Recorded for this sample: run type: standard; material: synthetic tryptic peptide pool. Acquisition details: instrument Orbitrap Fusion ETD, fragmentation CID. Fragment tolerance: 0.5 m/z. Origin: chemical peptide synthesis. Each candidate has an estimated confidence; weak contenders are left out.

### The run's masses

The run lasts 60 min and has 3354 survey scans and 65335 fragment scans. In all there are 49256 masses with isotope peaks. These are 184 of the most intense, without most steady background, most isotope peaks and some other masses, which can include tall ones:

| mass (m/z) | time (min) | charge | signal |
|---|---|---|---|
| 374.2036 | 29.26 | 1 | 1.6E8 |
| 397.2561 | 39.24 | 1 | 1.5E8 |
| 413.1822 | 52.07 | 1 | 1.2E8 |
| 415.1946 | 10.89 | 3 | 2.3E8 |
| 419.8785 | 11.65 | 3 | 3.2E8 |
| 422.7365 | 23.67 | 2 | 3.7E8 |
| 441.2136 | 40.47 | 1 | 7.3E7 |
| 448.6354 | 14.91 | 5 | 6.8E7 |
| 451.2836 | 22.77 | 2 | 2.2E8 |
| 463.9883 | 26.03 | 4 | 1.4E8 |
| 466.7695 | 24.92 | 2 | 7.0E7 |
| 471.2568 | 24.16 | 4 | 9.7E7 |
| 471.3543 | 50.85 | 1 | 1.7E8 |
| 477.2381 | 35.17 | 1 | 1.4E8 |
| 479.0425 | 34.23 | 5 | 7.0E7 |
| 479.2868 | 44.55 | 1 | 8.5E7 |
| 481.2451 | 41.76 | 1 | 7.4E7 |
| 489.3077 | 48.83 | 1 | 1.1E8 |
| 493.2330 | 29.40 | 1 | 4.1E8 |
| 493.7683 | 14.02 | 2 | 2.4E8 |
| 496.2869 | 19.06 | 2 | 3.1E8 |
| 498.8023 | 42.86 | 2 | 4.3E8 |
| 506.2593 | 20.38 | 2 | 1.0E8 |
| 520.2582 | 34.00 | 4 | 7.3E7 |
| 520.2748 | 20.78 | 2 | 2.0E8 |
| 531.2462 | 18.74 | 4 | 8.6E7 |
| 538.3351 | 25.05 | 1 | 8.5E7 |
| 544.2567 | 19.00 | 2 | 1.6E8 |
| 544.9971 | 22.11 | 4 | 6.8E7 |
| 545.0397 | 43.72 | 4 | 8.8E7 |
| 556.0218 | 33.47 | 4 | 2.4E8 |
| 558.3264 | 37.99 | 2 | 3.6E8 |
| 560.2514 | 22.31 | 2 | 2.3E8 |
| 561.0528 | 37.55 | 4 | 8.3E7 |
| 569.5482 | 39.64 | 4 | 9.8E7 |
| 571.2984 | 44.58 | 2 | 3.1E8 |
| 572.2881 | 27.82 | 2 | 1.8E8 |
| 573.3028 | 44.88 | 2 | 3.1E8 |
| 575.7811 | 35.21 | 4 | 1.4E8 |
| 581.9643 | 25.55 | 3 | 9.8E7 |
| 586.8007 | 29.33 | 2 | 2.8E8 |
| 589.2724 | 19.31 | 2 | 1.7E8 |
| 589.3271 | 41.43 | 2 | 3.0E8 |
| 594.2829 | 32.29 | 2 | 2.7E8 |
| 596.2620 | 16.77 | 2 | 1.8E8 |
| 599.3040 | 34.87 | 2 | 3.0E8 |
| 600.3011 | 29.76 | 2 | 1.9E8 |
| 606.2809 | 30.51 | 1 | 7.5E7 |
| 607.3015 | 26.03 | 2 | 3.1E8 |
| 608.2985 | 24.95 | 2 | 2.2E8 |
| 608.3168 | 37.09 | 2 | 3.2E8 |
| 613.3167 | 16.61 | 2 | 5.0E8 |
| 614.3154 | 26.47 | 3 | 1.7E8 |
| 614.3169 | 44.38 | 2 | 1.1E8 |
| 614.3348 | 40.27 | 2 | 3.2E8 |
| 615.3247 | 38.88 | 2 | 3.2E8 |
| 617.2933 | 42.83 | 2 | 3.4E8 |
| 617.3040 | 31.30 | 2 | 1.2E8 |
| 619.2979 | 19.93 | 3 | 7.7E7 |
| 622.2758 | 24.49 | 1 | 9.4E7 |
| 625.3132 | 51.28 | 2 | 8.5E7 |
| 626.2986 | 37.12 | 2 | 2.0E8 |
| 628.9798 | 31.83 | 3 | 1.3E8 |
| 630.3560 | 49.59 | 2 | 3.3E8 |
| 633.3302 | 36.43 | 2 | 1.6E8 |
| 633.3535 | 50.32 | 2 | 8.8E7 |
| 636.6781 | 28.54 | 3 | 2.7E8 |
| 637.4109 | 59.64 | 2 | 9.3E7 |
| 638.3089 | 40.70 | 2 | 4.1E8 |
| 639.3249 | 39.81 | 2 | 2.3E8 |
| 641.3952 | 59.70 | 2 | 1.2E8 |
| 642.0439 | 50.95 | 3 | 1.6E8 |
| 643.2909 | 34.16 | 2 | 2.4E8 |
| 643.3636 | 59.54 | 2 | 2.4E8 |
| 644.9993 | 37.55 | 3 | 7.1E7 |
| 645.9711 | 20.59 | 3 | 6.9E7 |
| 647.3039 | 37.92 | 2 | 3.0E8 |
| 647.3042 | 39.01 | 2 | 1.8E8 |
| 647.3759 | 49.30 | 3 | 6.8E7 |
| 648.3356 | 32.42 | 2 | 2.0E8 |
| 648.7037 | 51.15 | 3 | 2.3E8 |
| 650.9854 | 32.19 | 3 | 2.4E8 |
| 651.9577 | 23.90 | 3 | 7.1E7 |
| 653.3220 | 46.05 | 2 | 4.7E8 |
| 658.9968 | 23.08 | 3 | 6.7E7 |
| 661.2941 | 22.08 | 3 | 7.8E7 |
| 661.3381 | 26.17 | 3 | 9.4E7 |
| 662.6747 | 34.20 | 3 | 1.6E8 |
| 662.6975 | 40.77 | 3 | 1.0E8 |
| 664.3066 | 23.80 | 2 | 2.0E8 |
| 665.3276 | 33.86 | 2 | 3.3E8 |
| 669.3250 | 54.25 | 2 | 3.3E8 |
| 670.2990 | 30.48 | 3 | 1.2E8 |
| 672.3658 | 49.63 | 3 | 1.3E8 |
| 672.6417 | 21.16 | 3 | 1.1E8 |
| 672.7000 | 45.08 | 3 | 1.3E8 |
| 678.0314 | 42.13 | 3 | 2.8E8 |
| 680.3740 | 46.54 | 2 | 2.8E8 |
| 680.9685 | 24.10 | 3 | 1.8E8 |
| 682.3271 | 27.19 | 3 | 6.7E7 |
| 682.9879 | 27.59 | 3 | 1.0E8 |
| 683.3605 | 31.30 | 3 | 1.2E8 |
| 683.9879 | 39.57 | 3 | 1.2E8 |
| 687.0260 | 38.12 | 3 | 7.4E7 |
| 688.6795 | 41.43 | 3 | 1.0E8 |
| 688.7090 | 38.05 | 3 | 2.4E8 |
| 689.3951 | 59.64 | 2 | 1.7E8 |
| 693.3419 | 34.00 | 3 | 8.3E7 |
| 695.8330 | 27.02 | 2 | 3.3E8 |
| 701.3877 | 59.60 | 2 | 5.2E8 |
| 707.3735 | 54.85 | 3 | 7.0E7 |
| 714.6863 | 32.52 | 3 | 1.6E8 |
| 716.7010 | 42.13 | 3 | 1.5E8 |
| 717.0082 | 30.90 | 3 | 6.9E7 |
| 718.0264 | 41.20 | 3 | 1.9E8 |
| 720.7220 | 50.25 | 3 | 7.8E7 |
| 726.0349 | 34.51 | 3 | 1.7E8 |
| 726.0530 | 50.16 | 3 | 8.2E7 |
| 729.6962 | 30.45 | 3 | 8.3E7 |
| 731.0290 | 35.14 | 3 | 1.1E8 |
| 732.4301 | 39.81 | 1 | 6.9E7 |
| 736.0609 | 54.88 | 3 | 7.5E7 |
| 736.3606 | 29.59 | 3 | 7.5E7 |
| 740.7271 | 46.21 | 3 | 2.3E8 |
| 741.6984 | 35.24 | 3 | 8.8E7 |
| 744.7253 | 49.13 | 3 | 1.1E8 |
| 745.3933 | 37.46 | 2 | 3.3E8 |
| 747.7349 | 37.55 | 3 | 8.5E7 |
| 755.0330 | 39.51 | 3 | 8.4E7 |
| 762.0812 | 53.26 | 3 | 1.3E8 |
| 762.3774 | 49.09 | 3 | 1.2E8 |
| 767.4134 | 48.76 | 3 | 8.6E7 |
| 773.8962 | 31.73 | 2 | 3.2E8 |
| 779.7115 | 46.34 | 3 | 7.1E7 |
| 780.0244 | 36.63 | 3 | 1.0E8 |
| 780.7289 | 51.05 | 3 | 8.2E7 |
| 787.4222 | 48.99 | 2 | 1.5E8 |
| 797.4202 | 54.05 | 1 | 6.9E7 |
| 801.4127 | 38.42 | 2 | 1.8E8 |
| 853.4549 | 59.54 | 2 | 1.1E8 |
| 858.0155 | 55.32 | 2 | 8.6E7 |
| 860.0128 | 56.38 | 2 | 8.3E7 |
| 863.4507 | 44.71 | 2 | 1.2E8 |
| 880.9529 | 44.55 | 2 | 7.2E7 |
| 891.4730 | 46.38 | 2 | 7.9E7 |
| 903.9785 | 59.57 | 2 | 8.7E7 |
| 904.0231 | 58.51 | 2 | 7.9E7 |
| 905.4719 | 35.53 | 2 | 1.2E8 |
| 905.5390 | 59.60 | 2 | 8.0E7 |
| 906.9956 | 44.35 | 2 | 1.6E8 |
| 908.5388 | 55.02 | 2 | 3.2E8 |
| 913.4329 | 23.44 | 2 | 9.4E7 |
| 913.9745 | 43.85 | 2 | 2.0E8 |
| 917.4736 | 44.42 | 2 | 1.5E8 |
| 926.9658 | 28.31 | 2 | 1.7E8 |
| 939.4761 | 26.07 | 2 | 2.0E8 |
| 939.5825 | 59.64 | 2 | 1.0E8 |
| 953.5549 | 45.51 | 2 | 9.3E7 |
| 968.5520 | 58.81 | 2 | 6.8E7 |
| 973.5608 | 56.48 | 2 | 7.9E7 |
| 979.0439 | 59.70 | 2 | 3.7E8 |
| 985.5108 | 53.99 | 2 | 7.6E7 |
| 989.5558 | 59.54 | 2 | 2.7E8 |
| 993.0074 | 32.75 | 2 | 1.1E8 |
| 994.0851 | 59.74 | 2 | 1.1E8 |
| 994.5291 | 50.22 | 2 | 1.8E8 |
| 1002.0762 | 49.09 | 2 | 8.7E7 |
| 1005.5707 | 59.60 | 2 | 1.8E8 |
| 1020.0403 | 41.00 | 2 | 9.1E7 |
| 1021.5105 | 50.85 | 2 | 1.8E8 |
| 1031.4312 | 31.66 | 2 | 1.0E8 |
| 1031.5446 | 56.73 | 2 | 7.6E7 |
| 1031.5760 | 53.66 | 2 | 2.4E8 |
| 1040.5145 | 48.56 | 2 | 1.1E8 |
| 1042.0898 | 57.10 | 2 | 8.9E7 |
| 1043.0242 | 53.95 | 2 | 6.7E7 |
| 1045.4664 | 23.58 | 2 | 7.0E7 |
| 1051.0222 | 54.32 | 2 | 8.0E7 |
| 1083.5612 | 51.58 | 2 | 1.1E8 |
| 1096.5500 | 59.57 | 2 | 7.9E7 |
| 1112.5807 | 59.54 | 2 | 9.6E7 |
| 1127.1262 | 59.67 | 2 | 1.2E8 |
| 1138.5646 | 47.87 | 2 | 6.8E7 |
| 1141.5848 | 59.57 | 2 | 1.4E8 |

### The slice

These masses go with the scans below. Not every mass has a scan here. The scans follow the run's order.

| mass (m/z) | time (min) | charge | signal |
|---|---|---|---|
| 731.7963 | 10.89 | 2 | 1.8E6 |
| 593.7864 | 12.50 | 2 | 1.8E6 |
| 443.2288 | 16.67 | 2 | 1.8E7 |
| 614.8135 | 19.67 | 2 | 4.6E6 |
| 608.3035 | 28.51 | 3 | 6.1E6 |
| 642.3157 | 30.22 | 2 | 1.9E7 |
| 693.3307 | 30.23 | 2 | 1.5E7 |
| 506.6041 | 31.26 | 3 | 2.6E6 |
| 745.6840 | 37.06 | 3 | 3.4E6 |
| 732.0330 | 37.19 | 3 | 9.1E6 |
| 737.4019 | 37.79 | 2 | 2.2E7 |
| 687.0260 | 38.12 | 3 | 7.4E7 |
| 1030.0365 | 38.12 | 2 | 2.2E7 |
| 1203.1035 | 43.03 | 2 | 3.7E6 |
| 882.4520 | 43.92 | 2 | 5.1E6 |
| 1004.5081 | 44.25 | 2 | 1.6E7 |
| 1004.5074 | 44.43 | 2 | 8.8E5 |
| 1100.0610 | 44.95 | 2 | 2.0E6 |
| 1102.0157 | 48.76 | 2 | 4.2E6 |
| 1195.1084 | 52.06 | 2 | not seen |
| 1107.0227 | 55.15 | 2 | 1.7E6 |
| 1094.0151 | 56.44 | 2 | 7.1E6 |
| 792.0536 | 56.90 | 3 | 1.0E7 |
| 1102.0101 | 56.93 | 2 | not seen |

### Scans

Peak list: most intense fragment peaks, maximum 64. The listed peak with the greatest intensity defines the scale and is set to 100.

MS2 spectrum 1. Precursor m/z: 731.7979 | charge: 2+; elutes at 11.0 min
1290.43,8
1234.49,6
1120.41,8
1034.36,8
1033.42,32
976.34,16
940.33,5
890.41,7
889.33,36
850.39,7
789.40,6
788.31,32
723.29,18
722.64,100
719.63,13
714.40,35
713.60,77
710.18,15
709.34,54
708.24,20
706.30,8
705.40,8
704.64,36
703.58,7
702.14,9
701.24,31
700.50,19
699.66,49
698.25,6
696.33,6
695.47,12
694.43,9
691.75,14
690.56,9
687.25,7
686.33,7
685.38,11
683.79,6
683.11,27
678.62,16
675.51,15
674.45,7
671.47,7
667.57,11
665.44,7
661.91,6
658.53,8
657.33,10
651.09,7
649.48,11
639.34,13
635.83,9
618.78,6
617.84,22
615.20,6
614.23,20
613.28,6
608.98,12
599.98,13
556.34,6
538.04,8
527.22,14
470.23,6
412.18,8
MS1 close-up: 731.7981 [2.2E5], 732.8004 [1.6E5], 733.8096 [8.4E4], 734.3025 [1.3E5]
Peptide: LDGGSGSTSSSGC[Carbamidomethyl]HPG
Estimated probability: 99%
Runners-up: none found
Peak annotations: y4 = 470.23; y5 = 527.22; y6 = 614.23; y7 = 701.24; y8 = 788.31; y9 = 889.33; y10 = 976.34; y11 = 1033.42; y12 = 1120.41; y14 = 1234.49; y14++ = 617.84; y15++ = 675.51; b14 = 1290.43; b15++ = 694.43; b5-H2O = 412.18; b7-H2O = 556.34; b8-H2O = 657.33; prec-H2O++ = 722.64; y6 isotope = 615.20; y7 isotope = 702.14; y8 isotope = 789.40; y9 isotope = 890.41; y11 isotope = 1034.36

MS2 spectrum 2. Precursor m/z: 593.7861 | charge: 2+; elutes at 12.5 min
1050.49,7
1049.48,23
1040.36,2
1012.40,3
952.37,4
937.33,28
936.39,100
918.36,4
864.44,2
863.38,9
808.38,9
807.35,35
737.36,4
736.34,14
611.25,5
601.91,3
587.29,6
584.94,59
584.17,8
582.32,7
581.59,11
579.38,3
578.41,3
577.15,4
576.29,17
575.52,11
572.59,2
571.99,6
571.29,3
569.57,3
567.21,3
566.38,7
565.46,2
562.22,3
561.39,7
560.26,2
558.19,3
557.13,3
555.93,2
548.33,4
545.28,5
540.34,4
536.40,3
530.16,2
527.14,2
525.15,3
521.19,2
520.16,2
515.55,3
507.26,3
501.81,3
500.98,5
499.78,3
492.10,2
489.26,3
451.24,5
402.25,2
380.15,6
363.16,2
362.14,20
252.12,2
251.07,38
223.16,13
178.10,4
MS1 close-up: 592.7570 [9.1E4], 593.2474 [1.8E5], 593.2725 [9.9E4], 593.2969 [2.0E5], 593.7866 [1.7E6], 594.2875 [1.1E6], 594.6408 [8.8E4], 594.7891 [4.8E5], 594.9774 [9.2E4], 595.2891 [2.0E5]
Peptide: HLEAC[Carbamidomethyl]SSVQR
Estimated probability: 99%
Runners-up: none found
Peak annotations: y3 = 402.25; y4 = 489.26; y5 = 576.29; y6 = 736.34; y7 = 807.35; y8 = 936.39; y9 = 1049.48; b2 = 251.07; b3 = 380.15; b4 = 451.24; b5 = 611.25; b9 = 1012.40; y8-H2O = 918.36; b3-H2O = 362.14; a2 = 223.16; prec-H2O++ = 584.94; y5 isotope = 577.15; y6 isotope = 737.36; y7 isotope = 808.38; y8 isotope = 937.33; y9 isotope = 1050.49

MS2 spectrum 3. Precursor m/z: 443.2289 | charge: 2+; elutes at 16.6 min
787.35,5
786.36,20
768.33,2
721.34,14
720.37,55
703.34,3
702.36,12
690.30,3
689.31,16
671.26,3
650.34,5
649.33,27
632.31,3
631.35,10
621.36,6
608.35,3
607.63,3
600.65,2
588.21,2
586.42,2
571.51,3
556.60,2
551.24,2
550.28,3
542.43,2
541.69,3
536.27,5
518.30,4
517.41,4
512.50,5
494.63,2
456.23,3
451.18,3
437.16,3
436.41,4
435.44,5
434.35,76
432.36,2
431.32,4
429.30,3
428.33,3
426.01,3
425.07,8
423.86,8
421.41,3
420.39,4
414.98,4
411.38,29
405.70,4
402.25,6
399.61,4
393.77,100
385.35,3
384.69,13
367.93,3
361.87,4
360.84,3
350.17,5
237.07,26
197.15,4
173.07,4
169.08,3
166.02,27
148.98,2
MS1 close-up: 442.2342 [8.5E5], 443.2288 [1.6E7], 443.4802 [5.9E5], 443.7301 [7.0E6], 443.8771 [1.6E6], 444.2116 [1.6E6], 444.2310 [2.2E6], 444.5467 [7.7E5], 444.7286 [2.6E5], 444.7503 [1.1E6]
Peptide: VPTHTLAM[Oxidation]
Estimated probability: 99%
Runners-up: none found
Peak annotations: y1 = 166.02; y2 = 237.07; y3 = 350.17; y4 = 451.18; y5 = 588.21; y6 = 689.31; y7 = 786.36; y7++ = 393.77; b2 = 197.15; b5 = 536.27; b6 = 649.33; b7 = 720.37; y6-H2O = 671.26; y7-H2O = 768.33; y7-H2O++ = 384.69; b6-H2O = 631.35; b7-H2O = 702.36; a2 = 169.08; a6 = 621.36; prec-H2O++ = 434.35; b6-H2O isotope = 632.31; b6 isotope = 650.34; y6 isotope = 690.30; b7-H2O isotope = 703.34; b7 isotope = 721.34; y7 isotope = 787.35

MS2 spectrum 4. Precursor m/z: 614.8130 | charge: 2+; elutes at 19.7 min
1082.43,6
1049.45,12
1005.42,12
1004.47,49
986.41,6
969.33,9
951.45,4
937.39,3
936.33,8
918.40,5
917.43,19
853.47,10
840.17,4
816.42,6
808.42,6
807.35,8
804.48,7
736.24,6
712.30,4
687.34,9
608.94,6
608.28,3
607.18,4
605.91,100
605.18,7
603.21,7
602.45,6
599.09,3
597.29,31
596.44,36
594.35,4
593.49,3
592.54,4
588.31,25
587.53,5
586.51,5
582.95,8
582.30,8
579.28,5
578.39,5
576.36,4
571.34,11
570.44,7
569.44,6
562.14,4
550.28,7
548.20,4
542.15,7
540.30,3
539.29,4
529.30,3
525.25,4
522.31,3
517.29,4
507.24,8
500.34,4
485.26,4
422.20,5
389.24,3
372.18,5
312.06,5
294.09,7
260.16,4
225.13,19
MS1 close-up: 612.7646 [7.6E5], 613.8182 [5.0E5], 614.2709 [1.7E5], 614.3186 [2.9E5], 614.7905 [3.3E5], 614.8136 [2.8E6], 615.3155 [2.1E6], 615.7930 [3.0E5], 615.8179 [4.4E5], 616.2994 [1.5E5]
Peptide: HSSTEGLQELK
Estimated probability: 98%
Runners-up: none found
Peak annotations: y2 = 260.16; y3 = 389.24; y4 = 517.29; y6 = 687.34; y7 = 816.42; y8 = 917.43; y9 = 1004.47; b2 = 225.13; b3 = 312.06; b5 = 542.15; b6 = 599.09; b7 = 712.30; b9 = 969.33; b10 = 1082.43; y3-NH3 = 372.18; y9-H2O = 986.41; b3-H2O = 294.09; b9-H2O = 951.45; prec-H2O++ = 605.91; y8 isotope = 918.40; y9 isotope = 1005.42

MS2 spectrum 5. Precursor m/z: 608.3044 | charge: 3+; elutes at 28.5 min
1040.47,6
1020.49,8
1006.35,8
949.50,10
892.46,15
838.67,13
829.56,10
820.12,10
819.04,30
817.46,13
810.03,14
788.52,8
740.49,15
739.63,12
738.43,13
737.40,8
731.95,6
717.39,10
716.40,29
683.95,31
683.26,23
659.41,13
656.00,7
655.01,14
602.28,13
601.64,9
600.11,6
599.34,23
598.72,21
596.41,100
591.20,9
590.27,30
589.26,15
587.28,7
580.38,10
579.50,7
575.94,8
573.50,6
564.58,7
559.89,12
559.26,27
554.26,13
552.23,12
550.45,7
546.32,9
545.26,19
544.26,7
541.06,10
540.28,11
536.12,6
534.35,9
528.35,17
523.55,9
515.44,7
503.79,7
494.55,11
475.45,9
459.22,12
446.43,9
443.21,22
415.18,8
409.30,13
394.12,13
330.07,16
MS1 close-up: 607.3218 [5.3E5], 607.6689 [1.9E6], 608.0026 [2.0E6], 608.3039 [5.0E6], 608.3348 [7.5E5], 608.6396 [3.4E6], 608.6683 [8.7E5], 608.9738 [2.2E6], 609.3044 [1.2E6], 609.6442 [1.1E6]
Peptide: GTYEHFEAATGGQLLTK
Estimated probability: 99%
Runners-up: none found
Peak annotations: y6 = 659.41; y7 = 716.40; y8 = 817.46; y8++ = 409.30; b9 = 1006.35; b9++ = 503.79; b10++ = 554.26; b14++ = 731.95; b15++ = 788.52; y11++ or b10-H2O++ = 545.26; y7 isotope = 717.39

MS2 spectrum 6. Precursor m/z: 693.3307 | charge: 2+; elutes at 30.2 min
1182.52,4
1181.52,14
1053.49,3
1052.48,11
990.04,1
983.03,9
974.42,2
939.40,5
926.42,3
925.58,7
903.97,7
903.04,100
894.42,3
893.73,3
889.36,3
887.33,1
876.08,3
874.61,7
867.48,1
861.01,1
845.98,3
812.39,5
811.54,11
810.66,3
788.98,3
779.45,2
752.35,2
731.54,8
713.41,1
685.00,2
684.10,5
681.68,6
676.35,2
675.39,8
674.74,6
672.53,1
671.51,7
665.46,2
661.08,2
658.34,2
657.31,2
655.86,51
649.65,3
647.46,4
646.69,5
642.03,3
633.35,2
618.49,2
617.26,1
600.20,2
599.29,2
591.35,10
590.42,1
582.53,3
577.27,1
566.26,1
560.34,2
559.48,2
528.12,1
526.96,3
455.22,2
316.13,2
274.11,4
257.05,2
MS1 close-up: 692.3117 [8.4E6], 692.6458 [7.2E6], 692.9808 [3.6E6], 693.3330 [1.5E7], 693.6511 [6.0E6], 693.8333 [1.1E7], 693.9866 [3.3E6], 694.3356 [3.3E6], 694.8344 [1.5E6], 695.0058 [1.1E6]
Peptide: SALNLSHSELEEG
Estimated probability: 99%
Runners-up: none found
Peak annotations: b9 = 939.40; b10 = 1052.48; b11 = 1181.52; b11++ = 591.35; b12++ = 655.86; b10 isotope = 1053.49; b11 isotope = 1182.52

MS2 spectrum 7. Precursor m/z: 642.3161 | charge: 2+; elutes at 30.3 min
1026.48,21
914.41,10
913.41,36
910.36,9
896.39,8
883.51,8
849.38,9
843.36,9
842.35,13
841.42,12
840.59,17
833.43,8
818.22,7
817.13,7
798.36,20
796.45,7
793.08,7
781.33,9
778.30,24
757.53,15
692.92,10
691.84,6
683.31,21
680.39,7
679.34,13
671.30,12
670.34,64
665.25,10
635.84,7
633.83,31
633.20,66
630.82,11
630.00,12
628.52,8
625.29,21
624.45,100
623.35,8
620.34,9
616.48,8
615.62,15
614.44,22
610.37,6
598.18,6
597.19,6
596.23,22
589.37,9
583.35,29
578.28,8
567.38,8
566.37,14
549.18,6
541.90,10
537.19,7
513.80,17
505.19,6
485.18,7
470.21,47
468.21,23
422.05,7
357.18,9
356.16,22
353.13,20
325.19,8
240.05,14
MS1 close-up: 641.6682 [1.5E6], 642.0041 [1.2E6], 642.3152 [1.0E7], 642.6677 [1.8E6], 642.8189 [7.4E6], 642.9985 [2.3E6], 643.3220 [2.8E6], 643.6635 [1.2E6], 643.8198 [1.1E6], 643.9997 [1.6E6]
Peptide: EQLDQSLNSLH
Estimated probability: 99%
Runners-up: none found
Peak annotations: y3 = 356.16; y4 = 470.21; y5 = 583.35; y6 = 670.34; y7 = 798.36; y8 = 913.41; y9 = 1026.48; y9++ = 513.80; y7-NH3 = 781.33; y8-NH3 = 896.39; b2-H2O = 240.05; b3-H2O = 353.13; b4-H2O = 468.21; b5-H2O = 596.23; b6-H2O = 683.31; b7-H2O = 796.45; b8-H2O = 910.36; prec-H2O++ = 633.20; y6 isotope = 671.30; y8 isotope = 914.41

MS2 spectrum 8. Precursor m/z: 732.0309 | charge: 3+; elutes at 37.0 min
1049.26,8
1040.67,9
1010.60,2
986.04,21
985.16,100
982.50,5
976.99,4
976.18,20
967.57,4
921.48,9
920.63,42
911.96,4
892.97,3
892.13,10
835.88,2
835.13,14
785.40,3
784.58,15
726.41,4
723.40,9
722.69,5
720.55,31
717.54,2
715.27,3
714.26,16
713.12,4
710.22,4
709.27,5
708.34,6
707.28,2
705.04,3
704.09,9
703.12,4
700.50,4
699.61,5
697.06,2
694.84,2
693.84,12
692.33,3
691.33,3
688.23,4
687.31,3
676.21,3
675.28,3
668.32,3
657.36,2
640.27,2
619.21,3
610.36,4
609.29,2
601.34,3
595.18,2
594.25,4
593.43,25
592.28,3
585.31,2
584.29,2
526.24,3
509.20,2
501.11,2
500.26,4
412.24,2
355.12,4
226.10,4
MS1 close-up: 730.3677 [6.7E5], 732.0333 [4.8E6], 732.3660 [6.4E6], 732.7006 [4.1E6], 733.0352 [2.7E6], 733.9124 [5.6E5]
Peptide: PQEGNTVPGEWPWQASVRR
Estimated probability: 99%
Runners-up: none found
Peak annotations: y9++ = 593.43; y13++ = 784.58; y14++ = 835.13; y15++ = 892.13; y16++ = 920.63; y17++ = 985.16; y18++ = 1049.26; b2 = 226.10; b3 = 355.12; b5 = 526.24; b18++ = 1010.60; y17-H2O++ = 976.18; y18-H2O+++ = 693.84; b5-NH3 = 509.20; b6-H2O = 609.29; b7-H2O = 708.34

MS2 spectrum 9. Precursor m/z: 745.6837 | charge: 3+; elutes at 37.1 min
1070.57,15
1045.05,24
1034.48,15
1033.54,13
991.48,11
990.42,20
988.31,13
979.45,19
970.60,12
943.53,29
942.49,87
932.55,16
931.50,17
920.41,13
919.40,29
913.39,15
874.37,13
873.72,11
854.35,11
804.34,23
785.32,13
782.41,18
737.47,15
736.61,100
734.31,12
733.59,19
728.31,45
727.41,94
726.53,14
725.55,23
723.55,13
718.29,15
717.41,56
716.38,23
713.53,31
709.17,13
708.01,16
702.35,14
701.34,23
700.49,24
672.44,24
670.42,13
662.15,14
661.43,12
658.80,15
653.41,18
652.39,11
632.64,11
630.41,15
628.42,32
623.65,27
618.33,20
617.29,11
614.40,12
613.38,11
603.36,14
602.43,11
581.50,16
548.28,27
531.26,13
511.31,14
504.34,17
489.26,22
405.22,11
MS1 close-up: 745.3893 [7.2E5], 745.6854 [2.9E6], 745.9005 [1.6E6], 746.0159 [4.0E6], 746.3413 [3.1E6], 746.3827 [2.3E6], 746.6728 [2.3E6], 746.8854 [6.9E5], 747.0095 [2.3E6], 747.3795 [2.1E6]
Peptide: TDERGILQGDC[Carbamidomethyl]ADWETQLK
Estimated probability: 99%
Runners-up: none found
Peak annotations: y4 = 489.26; y5 = 618.33; y6 = 804.34; y7 = 919.40; y8 = 990.42; y13++ = 782.41; b7 = 785.32; b8 = 913.39; b12++ = 658.80; b13++ = 716.38; b17++ = 988.31; b18++ = 1045.05; y7 isotope = 920.41; y8 isotope = 991.48

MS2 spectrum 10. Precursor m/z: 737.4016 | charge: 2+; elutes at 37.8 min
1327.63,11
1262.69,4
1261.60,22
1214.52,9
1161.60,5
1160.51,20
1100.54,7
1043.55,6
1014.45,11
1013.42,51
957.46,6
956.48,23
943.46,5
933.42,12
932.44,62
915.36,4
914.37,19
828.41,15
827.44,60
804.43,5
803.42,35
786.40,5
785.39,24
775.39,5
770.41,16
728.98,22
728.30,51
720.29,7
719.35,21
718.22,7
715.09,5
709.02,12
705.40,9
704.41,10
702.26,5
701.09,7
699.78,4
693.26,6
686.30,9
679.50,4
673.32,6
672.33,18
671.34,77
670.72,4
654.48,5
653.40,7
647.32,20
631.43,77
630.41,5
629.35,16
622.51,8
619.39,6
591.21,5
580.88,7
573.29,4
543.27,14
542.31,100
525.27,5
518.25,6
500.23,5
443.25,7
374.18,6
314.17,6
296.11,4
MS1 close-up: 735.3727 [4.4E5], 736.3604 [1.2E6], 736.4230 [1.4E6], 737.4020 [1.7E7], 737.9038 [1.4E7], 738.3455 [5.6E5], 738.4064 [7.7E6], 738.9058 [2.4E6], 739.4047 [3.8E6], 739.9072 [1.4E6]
Peptide: LVTFGEGVEPANLK
Estimated probability: 99%
Runners-up: none found
Peak annotations: y3 = 374.18; y5 = 542.31; y6 = 671.34; y7 = 770.41; y8 = 827.44; y9 = 956.48; y10 = 1013.42; y11 = 1160.51; y11++ = 580.88; y12 = 1261.60; y12++ = 631.43; b3 = 314.17; b5 = 518.25; b6 = 647.32; b7 = 704.41; b8 = 803.42; b9 = 932.44; b11 = 1100.54; b12 = 1214.52; b13 = 1327.63; y5-NH3 = 525.27; y6-H2O = 653.40; y12-H2O++ = 622.51; b3-H2O = 296.11; b4-H2O = 443.25; b5-H2O = 500.23; b6-H2O = 629.35; b7-H2O = 686.30; b8-H2O = 785.39; b9-H2O = 914.37; a6 = 619.39; a8 = 775.39; prec-H2O++ = 728.30; y5 isotope = 543.27; b6-H2O isotope = 630.41; y6 isotope = 672.33; b8 isotope = 804.43; y8 isotope = 828.41; b9-H2O isotope = 915.36; b9 isotope = 933.42; y9 isotope = 957.46; y10 isotope = 1014.45; y11 isotope = 1161.60; y12 isotope = 1262.69

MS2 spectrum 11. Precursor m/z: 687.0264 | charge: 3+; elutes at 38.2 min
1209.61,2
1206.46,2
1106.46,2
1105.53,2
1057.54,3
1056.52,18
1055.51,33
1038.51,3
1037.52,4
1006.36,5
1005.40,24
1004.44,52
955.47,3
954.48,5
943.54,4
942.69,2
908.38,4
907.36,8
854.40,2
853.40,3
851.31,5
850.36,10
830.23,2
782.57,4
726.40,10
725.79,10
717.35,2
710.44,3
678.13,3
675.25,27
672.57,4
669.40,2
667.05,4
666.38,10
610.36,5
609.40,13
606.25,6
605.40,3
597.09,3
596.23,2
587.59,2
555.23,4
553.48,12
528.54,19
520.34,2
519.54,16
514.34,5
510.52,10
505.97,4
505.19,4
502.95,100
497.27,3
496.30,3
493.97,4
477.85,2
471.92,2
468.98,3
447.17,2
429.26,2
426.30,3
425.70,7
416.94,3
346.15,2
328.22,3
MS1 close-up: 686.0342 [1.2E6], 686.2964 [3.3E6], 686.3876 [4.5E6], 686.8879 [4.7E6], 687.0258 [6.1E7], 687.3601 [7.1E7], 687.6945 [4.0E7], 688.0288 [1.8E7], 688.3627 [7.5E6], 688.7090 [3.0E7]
Peptide: PAKAQLPFTTPGPFTTNDR
Estimated probability: 99%
Runners-up: none found
Peak annotations: y4 = 505.19; y5 = 606.25; y7 = 850.36; y7++ = 425.70; y8 = 907.36; y9 = 1004.44; y9++ = 502.95; y10 = 1105.53; y10++ = 553.48; y11 = 1206.46; y13++ = 725.79; y14++ = 782.57; b5 = 496.30; b6 = 609.40; b8 = 853.40; b9 = 954.48; b9++ = 477.85; b10 = 1055.51; b10++ = 528.54; b12 = 1209.61; b12++ = 605.40; b10-H2O = 1037.52; b10-H2O++ = 519.54; b6 isotope = 610.36; y7 isotope = 851.31; b8 isotope = 854.40; y8 isotope = 908.38; b9 isotope = 955.47; y9 isotope = 1005.40; b10 isotope = 1056.52; y10 isotope = 1106.46

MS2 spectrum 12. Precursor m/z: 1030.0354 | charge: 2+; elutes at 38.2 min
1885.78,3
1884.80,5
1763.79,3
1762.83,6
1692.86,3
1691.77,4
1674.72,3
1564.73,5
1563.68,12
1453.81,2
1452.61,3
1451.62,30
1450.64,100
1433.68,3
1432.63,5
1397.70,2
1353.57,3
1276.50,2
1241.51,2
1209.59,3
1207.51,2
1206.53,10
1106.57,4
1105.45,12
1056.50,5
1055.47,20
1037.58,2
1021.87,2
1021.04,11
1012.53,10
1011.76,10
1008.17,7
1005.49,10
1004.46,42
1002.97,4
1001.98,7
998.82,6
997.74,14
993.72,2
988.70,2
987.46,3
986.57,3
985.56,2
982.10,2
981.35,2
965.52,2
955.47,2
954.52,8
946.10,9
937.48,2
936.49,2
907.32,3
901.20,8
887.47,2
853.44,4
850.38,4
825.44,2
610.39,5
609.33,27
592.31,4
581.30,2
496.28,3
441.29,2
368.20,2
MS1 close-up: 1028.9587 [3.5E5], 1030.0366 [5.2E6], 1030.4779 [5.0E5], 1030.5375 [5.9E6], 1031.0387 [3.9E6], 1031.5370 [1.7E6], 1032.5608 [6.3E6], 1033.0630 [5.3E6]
Same neutral mass as scan 11, in a different charge state and at about the same time. Shared peaks include that scan's b9, b10, b12, y7, y8, y9, y10 and y11.
Peptide: PAKAQLPFTTPGPFTTNDR
Estimated probability: 99%
Runners-up: none found
Peak annotations: y7 = 850.38; y8 = 907.32; y9 = 1004.46; y10 = 1105.45; y11 = 1206.53; y12 = 1353.57; y13 = 1450.64; y14 = 1563.68; y15 = 1691.77; y16 = 1762.83; y17++ = 946.10; b4 = 368.20; b5 = 496.28; b6 = 609.33; b8 = 853.44; b9 = 954.52; b10 = 1055.47; b12 = 1209.59; b18 = 1884.80; y9-H2O = 986.57; y13-H2O = 1432.63; y15-NH3 = 1674.72; b6-NH3 = 592.31; b9-H2O = 936.49; b9-NH3 = 937.48; b10-H2O = 1037.58; a6 = 581.30; a8 = 825.44; prec-H2O++ = 1021.04; b6 isotope = 610.39; b9 isotope = 955.47; y9 isotope = 1005.49; b10 isotope = 1056.50; y10 isotope = 1106.57; y11 isotope = 1207.51; y13 isotope = 1451.62; y14 isotope = 1564.73; y15 isotope = 1692.86; y16 isotope = 1763.79; b18 isotope = 1885.78

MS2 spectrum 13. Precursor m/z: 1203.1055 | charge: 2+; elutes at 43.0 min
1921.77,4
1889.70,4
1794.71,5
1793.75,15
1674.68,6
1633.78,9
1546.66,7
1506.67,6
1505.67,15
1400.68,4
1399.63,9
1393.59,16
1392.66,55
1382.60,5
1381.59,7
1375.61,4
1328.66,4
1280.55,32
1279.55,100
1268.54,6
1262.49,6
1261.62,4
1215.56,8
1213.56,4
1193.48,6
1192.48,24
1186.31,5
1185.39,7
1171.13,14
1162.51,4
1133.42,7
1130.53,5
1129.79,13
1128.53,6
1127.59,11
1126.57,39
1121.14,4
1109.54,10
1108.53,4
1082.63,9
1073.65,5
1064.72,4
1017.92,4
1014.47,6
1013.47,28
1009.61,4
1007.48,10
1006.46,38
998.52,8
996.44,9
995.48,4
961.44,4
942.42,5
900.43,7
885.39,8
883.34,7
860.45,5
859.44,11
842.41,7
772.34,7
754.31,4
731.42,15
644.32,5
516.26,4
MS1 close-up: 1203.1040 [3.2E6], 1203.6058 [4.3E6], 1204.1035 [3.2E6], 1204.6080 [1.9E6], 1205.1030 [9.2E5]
Peptide: IQELQC[Carbamidomethyl]QILSWM[Oxidation]QSQQQIK
Estimated probability: 99%
Runners-up: none found
Peak annotations: y4 = 516.26; y5 = 644.32; y6 = 731.42; y7 = 859.44; y8 = 1006.46; y9 = 1192.48; y10 = 1279.55; y11 = 1392.66; y12 = 1505.67; y13 = 1633.78; y14 = 1793.75; y15 = 1921.77; y15++ = 961.44; y16++ = 1017.92; y17++ = 1082.63; b6 = 772.34; b7 = 900.43; b8 = 1013.47; b9 = 1126.57; b10 = 1213.56; b11 = 1399.63; b12 = 1546.66; b13 = 1674.68; b15 = 1889.70; y7-NH3 = 842.41; y10-H2O = 1261.62; y10-NH3 = 1262.49; y11-NH3 = 1375.61; b6-H2O = 754.31; b7-NH3 = 883.34; b8-H2O = 995.48; b8-NH3 = 996.44; b9-H2O = 1108.53; b9-NH3 = 1109.54; b11-H2O = 1381.59; y7 isotope = 860.45; y8 isotope = 1007.48; b8 isotope = 1014.47; b9 isotope = 1127.59; y9 isotope = 1193.48; y10 isotope = 1280.55; y11 isotope = 1393.59; b11 isotope = 1400.68; y12 isotope = 1506.67; y14 isotope = 1794.71

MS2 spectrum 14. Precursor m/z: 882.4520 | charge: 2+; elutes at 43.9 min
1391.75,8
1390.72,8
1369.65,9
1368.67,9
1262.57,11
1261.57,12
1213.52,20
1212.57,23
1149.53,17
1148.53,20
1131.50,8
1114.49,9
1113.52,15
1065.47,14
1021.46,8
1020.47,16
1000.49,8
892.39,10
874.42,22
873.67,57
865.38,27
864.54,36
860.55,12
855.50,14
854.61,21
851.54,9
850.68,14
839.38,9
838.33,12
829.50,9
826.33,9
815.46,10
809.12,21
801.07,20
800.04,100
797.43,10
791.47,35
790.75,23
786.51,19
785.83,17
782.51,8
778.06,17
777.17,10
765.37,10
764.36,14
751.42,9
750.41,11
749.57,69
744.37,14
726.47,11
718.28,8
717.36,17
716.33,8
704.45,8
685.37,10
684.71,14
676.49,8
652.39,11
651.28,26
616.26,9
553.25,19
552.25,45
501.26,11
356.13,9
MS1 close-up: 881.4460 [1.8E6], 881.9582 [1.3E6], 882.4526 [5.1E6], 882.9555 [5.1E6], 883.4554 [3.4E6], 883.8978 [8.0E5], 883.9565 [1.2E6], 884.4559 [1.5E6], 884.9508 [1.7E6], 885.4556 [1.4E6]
Peptide: FPEEIQQQIVRETF
Estimated probability: 99%
Runners-up: none found
Peak annotations: y4 = 552.25; y5 = 651.28; y6 = 764.36; y7 = 892.39; y8 = 1020.47; y9 = 1148.53; y10 = 1261.57; y11 = 1390.72; y13++ = 809.12; b5 = 616.26; b6 = 744.37; b8 = 1000.49; b9 = 1113.52; b10 = 1212.57; b11 = 1368.67; b12++ = 749.57; y9-NH3 = 1131.50; b3-H2O = 356.13; a6 = 716.33; b13++ or y13-H2O++ = 800.04; prec-H2O++ = 873.67; y4 isotope = 553.25; y5 isotope = 652.39; y8 isotope = 1021.46; b9 isotope = 1114.49; y9 isotope = 1149.53; b10 isotope = 1213.52; y10 isotope = 1262.57; b11 isotope = 1369.65; y11 isotope = 1391.75

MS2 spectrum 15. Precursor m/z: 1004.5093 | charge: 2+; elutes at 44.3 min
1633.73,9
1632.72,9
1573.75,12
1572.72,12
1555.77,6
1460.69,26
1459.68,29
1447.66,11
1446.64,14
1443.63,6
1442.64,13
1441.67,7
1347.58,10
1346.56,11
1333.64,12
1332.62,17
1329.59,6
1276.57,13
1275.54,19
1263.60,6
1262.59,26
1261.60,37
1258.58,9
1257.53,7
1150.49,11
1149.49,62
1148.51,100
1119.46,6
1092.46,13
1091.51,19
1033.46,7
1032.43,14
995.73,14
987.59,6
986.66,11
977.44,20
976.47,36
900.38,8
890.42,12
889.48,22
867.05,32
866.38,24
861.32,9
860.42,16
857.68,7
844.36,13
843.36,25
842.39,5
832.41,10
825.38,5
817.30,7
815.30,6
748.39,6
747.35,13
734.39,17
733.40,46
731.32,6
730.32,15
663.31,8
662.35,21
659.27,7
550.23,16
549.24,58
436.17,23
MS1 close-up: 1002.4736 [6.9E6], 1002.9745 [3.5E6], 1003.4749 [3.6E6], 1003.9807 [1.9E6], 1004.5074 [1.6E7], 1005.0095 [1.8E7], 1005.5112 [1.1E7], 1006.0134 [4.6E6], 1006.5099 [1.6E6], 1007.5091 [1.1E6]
Peptide: LYVGENALGDSGVAILC[Carbamidomethyl]EK
Estimated probability: 99%
Runners-up: none found
Peak annotations: y3 = 436.17; y4 = 549.24; y5 = 662.35; y6 = 733.40; y7 = 832.41; y8 = 889.48; y9 = 976.47; y10 = 1091.51; y11 = 1148.51; y12 = 1261.60; y13 = 1332.62; y14 = 1446.64; y16 = 1632.72; y17++ = 866.38; b7 = 747.35; b8 = 860.42; b10 = 1032.43; b11 = 1119.46; b13 = 1275.54; b14 = 1346.56; b15 = 1459.68; b16 = 1572.72; y7-NH3 = 815.30; b6-NH3 = 659.27; b7-NH3 = 730.32; b8-H2O = 842.39; b8-NH3 = 843.36; b9-NH3 = 900.38; b13-H2O = 1257.53; b13-NH3 = 1258.58; b14-NH3 = 1329.59; b15-H2O = 1441.67; b15-NH3 = 1442.64; b16-NH3 = 1555.77; prec-H2O++ = 995.73; y4 isotope = 550.23; y5 isotope = 663.31; b7-NH3 isotope = 731.32; y6 isotope = 734.39; b7 isotope = 748.39; b8-NH3 isotope = 844.36; b8 isotope = 861.32; y8 isotope = 890.42; y9 isotope = 977.44; b10 isotope = 1033.46; y10 isotope = 1092.46; y11 isotope = 1149.49; y12 isotope = 1262.59; b13 isotope = 1276.57; y13 isotope = 1333.64; b14 isotope = 1347.58; b15-NH3 isotope = 1443.63; y14 isotope = 1447.66; b15 isotope = 1460.69; b16 isotope = 1573.75; y16 isotope = 1633.73

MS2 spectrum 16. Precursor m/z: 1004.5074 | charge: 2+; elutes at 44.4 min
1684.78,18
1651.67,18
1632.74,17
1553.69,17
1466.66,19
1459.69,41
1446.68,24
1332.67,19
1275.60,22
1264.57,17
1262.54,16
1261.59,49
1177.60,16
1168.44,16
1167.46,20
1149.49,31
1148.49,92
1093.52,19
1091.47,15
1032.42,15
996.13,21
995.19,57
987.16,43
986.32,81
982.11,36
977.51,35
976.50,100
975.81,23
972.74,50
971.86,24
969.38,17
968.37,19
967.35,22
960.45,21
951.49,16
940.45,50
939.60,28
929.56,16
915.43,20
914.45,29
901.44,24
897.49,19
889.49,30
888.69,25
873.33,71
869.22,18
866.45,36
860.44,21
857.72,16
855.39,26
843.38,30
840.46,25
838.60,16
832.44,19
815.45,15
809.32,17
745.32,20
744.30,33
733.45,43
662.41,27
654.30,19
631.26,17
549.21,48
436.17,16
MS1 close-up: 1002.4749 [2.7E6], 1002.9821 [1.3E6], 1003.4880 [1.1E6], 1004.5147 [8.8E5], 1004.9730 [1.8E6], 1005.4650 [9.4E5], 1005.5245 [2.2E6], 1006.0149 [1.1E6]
Same precursor as scan 15 and at about the same time. Recurring here: that scan's y9, y10, y11, y12, y13, y14, y16 and y17++.
Peptide: LYVGENALGDSGVAILC[Carbamidomethyl]EK
Estimated probability: 99%
Runners-up: none found
Peak annotations: y3 = 436.17; y4 = 549.21; y5 = 662.41; y6 = 733.45; y7 = 832.44; y8 = 889.49; y9 = 976.50; y10 = 1091.47; y11 = 1148.49; y12 = 1261.59; y12++ = 631.26; y13 = 1332.67; y14 = 1446.68; y16 = 1632.74; y17++ = 866.45; b8 = 860.44; b10 = 1032.42; b13 = 1275.60; b15 = 1459.69; y7-NH3 = 815.45; b8-NH3 = 843.38; prec-H2O++ = 995.19; y9 isotope = 977.51; y11 isotope = 1149.49; y12 isotope = 1262.54

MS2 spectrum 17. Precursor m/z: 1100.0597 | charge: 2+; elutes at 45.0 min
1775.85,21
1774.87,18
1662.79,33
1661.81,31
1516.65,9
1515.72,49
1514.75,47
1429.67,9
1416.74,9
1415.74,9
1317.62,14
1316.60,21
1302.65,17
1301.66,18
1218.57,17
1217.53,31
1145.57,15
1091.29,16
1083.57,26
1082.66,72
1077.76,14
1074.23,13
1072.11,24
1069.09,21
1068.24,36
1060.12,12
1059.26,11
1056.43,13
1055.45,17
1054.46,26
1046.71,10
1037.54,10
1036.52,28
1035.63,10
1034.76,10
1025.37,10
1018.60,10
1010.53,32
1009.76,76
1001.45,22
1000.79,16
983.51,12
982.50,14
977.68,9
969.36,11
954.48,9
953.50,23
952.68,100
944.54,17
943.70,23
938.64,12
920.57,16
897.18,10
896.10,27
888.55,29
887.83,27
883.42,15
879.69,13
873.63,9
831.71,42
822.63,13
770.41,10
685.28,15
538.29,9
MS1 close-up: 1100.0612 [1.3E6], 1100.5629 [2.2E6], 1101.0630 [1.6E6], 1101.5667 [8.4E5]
Peptide: LLDTAQQIVYRNVM[Oxidation]LENY
Estimated probability: 99%
Runners-up: none found
Peak annotations: y4 = 538.29; y5 = 685.28; y8 = 1054.46; y9 = 1217.53; y10 = 1316.60; y11 = 1429.67; b7 = 770.41; b8 = 883.42; b9 = 982.50; b10 = 1145.57; b11 = 1301.66; b12 = 1415.74; b13 = 1514.75; b14 = 1661.81; b14++ = 831.71; b15 = 1774.87; b16++ = 952.68; b17++ = 1009.76; prec-H2O++ = 1091.29; y8 isotope = 1055.45; y9 isotope = 1218.57; b11 isotope = 1302.65; y10 isotope = 1317.62; b12 isotope = 1416.74; b13 isotope = 1515.72; b14 isotope = 1662.79; b15 isotope = 1775.85

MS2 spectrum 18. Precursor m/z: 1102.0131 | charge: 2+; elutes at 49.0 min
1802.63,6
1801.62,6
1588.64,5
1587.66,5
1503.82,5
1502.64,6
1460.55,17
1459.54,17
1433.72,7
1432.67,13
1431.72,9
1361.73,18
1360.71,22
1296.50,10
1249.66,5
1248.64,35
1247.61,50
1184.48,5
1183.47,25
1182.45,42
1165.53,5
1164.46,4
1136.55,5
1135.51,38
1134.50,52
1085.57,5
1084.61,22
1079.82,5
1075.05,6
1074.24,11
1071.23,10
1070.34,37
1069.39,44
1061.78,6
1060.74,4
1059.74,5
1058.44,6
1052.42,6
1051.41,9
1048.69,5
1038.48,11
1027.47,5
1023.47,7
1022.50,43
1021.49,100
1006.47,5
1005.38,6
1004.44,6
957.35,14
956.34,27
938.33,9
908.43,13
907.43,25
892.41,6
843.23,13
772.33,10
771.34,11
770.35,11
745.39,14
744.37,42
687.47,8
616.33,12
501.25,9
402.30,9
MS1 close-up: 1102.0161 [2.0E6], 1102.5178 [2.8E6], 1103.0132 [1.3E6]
Peptide: DC[Carbamidomethyl]YDM[Oxidation]AALLINYGADVNLR
Estimated probability: 99%
Runners-up: none found
Peak annotations: y3 = 402.30; y4 = 501.25; y5 = 616.33; y6 = 687.47; y7 = 744.37; y8 = 907.43; y9 = 1021.49; y10 = 1134.50; y11 = 1247.61; y12 = 1360.71; y13 = 1431.72; b7 = 843.23; b8 = 956.34; b9 = 1069.39; b10 = 1182.45; b11 = 1296.50; b12 = 1459.54; b14 = 1587.66; b16 = 1801.62; y9-NH3 = 1004.44; b8-H2O = 938.33; b9-H2O = 1051.41; b10-H2O = 1164.46; y7 isotope = 745.39; y8 isotope = 908.43; b8 isotope = 957.35; y9 isotope = 1022.50; b9 isotope = 1070.34; y10 isotope = 1135.51; b10 isotope = 1183.47; y11 isotope = 1248.64; y12 isotope = 1361.73; b12 isotope = 1460.55; b14 isotope = 1588.64; b16 isotope = 1802.63

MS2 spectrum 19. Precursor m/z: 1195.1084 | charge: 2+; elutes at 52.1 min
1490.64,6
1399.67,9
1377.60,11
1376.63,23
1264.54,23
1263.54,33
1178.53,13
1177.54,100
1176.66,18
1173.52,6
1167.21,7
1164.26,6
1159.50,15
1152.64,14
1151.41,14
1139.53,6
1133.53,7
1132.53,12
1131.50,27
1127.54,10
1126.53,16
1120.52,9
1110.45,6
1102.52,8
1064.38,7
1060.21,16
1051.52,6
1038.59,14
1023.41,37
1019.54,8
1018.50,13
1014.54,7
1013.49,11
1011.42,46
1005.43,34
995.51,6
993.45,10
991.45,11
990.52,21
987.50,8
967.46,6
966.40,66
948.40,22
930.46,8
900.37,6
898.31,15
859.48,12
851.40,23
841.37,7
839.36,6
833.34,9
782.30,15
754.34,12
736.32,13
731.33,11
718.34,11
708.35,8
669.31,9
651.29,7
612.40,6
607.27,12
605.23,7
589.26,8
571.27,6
Relative to scan 13, the neutral mass is about 15.99 Da lighter. Recurring here: scan 13's b7, b8, b9, b11, y6 and y7. Moved by the same mass: scan 13's y8 to 990.52, y9 to 1176.66, y10 to 1263.54, y11 to 1376.63.
Peptide: IQELQC[Carbamidomethyl]QILSWMQSQQQIK
Estimated probability: 90%
Runners-up: none found
Peak annotations: y6 = 731.33; y7 = 859.48; y8 = 990.52; y9 = 1176.66; y9++ = 589.26; y10 = 1263.54; y11 = 1376.63; b5 = 612.40; b7 = 900.37; b8 = 1013.49; b9 = 1126.53; b11 = 1399.67; y7-H2O = 841.37; y9-NH3 = 1159.50; b6-H2O = 754.34; b8-H2O = 995.51; y8 isotope = 991.45; b8 isotope = 1014.54; b9 isotope = 1127.54; y10 isotope = 1264.54; y11 isotope = 1377.60

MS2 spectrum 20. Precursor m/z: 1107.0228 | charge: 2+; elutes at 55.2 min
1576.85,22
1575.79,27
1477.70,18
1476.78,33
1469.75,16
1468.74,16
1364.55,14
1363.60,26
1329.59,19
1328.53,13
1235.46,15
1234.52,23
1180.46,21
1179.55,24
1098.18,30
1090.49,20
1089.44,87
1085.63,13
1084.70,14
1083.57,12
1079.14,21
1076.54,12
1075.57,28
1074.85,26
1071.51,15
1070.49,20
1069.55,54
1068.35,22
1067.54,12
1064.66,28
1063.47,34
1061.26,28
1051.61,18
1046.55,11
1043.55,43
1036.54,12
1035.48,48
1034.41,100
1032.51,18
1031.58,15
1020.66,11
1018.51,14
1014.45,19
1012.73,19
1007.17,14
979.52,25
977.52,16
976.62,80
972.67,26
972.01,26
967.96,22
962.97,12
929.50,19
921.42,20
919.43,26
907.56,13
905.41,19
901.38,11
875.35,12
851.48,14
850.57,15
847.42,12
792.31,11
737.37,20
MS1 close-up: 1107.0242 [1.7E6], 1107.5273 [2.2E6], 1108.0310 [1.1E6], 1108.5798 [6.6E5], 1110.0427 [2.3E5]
Peptide: KNYEEQEISLEIVDNFWG
Estimated probability: 99%
Runners-up: none found
Peak annotations: y6 = 737.37; y7 = 850.57; y8 = 979.52; y10 = 1179.55; b6 = 792.31; b7 = 921.42; b8 = 1034.41; b10 = 1234.52; b11 = 1363.60; b12 = 1476.78; b13 = 1575.79; b16++ = 976.62; b17++ = 1069.55; prec-H2O++ = 1098.18; b8 isotope = 1035.48; y10 isotope = 1180.46; b10 isotope = 1235.46; b11 isotope = 1364.55; b12 isotope = 1477.70; b13 isotope = 1576.85

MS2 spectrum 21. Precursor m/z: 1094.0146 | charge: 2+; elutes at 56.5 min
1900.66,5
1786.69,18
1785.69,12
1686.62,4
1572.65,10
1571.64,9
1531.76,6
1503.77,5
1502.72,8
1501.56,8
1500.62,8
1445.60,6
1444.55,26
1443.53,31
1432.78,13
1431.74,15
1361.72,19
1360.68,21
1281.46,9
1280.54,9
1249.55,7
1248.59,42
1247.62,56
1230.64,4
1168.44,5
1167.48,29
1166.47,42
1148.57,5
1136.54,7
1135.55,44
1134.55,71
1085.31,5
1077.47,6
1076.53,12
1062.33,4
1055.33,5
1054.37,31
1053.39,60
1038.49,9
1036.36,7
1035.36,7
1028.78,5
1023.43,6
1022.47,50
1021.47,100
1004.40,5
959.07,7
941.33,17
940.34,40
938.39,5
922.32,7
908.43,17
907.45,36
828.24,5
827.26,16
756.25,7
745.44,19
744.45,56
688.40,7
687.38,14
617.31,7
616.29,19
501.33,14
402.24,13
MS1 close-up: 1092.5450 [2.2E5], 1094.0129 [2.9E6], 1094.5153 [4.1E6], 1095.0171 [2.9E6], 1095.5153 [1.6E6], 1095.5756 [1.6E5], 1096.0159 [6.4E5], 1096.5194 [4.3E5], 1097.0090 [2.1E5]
Against scan 18, this peptide measures about 16.00 Da lighter. The peaks in common include that scan's y6, y7, y8, y9, y10, y11, y12 and y13. Shifted by that mass: that scan's b7 to 827.26, b8 to 940.34, b9 to 1053.39, b10 to 1166.47, b11 to 1280.54.
Peptide: DC[Carbamidomethyl]YDMAALLINYGADVNLR
Estimated probability: 99%
Runners-up: none found
Peak annotations: y3 = 402.24; y4 = 501.33; y5 = 616.29; y6 = 687.38; y7 = 744.45; y8 = 907.45; y9 = 1021.47; y10 = 1134.55; y11 = 1247.62; y12 = 1360.68; y13 = 1431.74; b6 = 756.25; b7 = 827.26; b8 = 940.34; b9 = 1053.39; b10 = 1166.47; b11 = 1280.54; b12 = 1443.53; b13 = 1500.62; b14 = 1571.64; b15 = 1686.62; b16 = 1785.69; y9-NH3 = 1004.40; y11-NH3 = 1230.64; b8-H2O = 922.32; b9-H2O = 1035.36; b10-H2O = 1148.57; y5 isotope = 617.31; y6 isotope = 688.40; y7 isotope = 745.44; b7 isotope = 828.24; y8 isotope = 908.43; b8 isotope = 941.33; y9 isotope = 1022.47; b9 isotope = 1054.37; y10 isotope = 1135.55; b10 isotope = 1167.48; y11 isotope = 1248.59; b11 isotope = 1281.46; y12 isotope = 1361.72; y13 isotope = 1432.78; b12 isotope = 1444.55; b13 isotope = 1501.56; b14 isotope = 1572.65

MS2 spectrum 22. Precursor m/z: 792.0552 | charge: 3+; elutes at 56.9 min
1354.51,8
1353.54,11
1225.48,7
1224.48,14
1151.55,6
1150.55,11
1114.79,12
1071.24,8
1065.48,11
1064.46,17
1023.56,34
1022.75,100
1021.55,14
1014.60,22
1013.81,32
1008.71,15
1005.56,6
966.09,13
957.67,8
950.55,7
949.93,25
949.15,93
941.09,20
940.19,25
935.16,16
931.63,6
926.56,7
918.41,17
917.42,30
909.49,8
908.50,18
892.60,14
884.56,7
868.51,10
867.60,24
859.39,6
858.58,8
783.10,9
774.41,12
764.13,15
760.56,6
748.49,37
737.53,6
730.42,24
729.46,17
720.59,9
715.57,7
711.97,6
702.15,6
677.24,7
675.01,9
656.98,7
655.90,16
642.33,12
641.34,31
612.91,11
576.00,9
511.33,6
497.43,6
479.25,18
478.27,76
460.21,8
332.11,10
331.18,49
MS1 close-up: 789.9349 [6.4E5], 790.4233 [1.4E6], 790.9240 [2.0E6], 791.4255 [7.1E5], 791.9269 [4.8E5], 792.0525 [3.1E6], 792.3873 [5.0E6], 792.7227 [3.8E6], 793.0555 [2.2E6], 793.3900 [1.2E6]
Peptide: ISEHLTNLLEC[Carbamidomethyl]FEFYFPSK
Estimated probability: 99%
Runners-up: none found
Peak annotations: y3 = 331.18; y4 = 478.27; y5 = 641.34; y7 = 917.42; y8 = 1064.46; y9 = 1224.48; y9++ = 612.91; y10 = 1353.54; y10++ = 677.24; b8 = 908.50; b9 = 1021.55; b9++ = 511.33; b10 = 1150.55; b10++ = 576.00; b11++ = 655.90; b12++ = 729.46; b14++ = 867.60; b15++ = 949.15; b17++ = 1071.24; b18++ = 1114.79; y4-H2O = 460.21; b14-H2O++ = 858.58; b16++ or y16++ = 1022.75; y4 isotope = 479.25; y5 isotope = 642.33; b8 isotope = 909.49; y7 isotope = 918.41; y8 isotope = 1065.48; b10 isotope = 1151.55; y9 isotope = 1225.48; y10 isotope = 1354.51

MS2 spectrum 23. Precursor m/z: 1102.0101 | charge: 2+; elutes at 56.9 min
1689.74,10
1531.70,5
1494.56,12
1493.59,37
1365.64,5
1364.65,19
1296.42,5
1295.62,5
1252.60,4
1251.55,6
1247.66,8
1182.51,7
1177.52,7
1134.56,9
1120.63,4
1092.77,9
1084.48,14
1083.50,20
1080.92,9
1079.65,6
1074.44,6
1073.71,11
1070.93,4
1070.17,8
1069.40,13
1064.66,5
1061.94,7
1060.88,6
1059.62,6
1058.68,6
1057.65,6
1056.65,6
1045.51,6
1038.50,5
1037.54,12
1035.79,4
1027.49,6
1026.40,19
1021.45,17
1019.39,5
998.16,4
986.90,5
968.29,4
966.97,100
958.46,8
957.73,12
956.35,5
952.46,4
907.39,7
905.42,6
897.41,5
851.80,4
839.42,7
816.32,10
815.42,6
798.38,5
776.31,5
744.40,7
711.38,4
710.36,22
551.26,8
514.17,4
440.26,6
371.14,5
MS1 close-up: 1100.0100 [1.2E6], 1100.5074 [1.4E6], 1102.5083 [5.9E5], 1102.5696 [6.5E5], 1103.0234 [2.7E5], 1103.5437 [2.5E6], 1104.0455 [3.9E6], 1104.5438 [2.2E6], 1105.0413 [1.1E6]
Same precursor as scan 18, but 8 min later. Shared peaks include scan 18's b9, b10, b11, y7, y8, y9, y10 and y11.
Peptide: DC[Carbamidomethyl]YDM[Oxidation]AALLINYGADVNLR
Estimated probability: 90%
Runners-up: none found
Peak annotations: y7 = 744.40; y8 = 907.39; y9 = 1021.45; y10 = 1134.56; y11 = 1247.66; b8 = 956.35; b9 = 1069.40; b10 = 1182.51; b11 = 1296.42; y15-H2O++ = 816.32; prec-H2O++ = 1092.77

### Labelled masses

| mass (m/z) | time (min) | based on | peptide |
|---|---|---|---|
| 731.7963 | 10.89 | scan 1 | LDGGSGSTSSSGC[Carbamidomethyl]HPG |
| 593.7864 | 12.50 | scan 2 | HLEAC[Carbamidomethyl]SSVQR |
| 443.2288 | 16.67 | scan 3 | VPTHTLAM[Oxidation] |
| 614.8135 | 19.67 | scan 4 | HSSTEGLQELK |
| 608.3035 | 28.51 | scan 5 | GTYEHFEAATGGQLLTK |
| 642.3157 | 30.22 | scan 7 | EQLDQSLNSLH |
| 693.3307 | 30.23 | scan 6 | SALNLSHSELEEG |
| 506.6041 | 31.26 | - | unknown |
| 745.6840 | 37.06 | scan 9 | TDERGILQGDC[Carbamidomethyl]ADWETQLK |
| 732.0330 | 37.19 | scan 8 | PQEGNTVPGEWPWQASVRR |
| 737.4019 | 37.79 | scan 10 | LVTFGEGVEPANLK |
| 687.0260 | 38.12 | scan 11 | PAKAQLPFTTPGPFTTNDR |
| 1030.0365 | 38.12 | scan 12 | PAKAQLPFTTPGPFTTNDR |
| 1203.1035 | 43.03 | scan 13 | IQELQC[Carbamidomethyl]QILSWM[Oxidation]QSQQQIK |
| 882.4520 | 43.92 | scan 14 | FPEEIQQQIVRETF |
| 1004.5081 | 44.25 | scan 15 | LYVGENALGDSGVAILC[Carbamidomethyl]EK |
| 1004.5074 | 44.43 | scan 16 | LYVGENALGDSGVAILC[Carbamidomethyl]EK |
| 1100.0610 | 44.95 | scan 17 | LLDTAQQIVYRNVM[Oxidation]LENY |
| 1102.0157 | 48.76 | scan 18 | DC[Carbamidomethyl]YDM[Oxidation]AALLINYGADVNLR |
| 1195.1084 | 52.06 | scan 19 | IQELQC[Carbamidomethyl]QILSWMQSQQQIK |
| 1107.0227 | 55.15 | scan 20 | KNYEEQEISLEIVDNFWG |
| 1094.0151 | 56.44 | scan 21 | DC[Carbamidomethyl]YDMAALLINYGADVNLR |
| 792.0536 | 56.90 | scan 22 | ISEHLTNLLEC[Carbamidomethyl]FEFYFPSK |
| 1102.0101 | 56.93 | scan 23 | DC[Carbamidomethyl]YDM[Oxidation]AALLINYGADVNLR |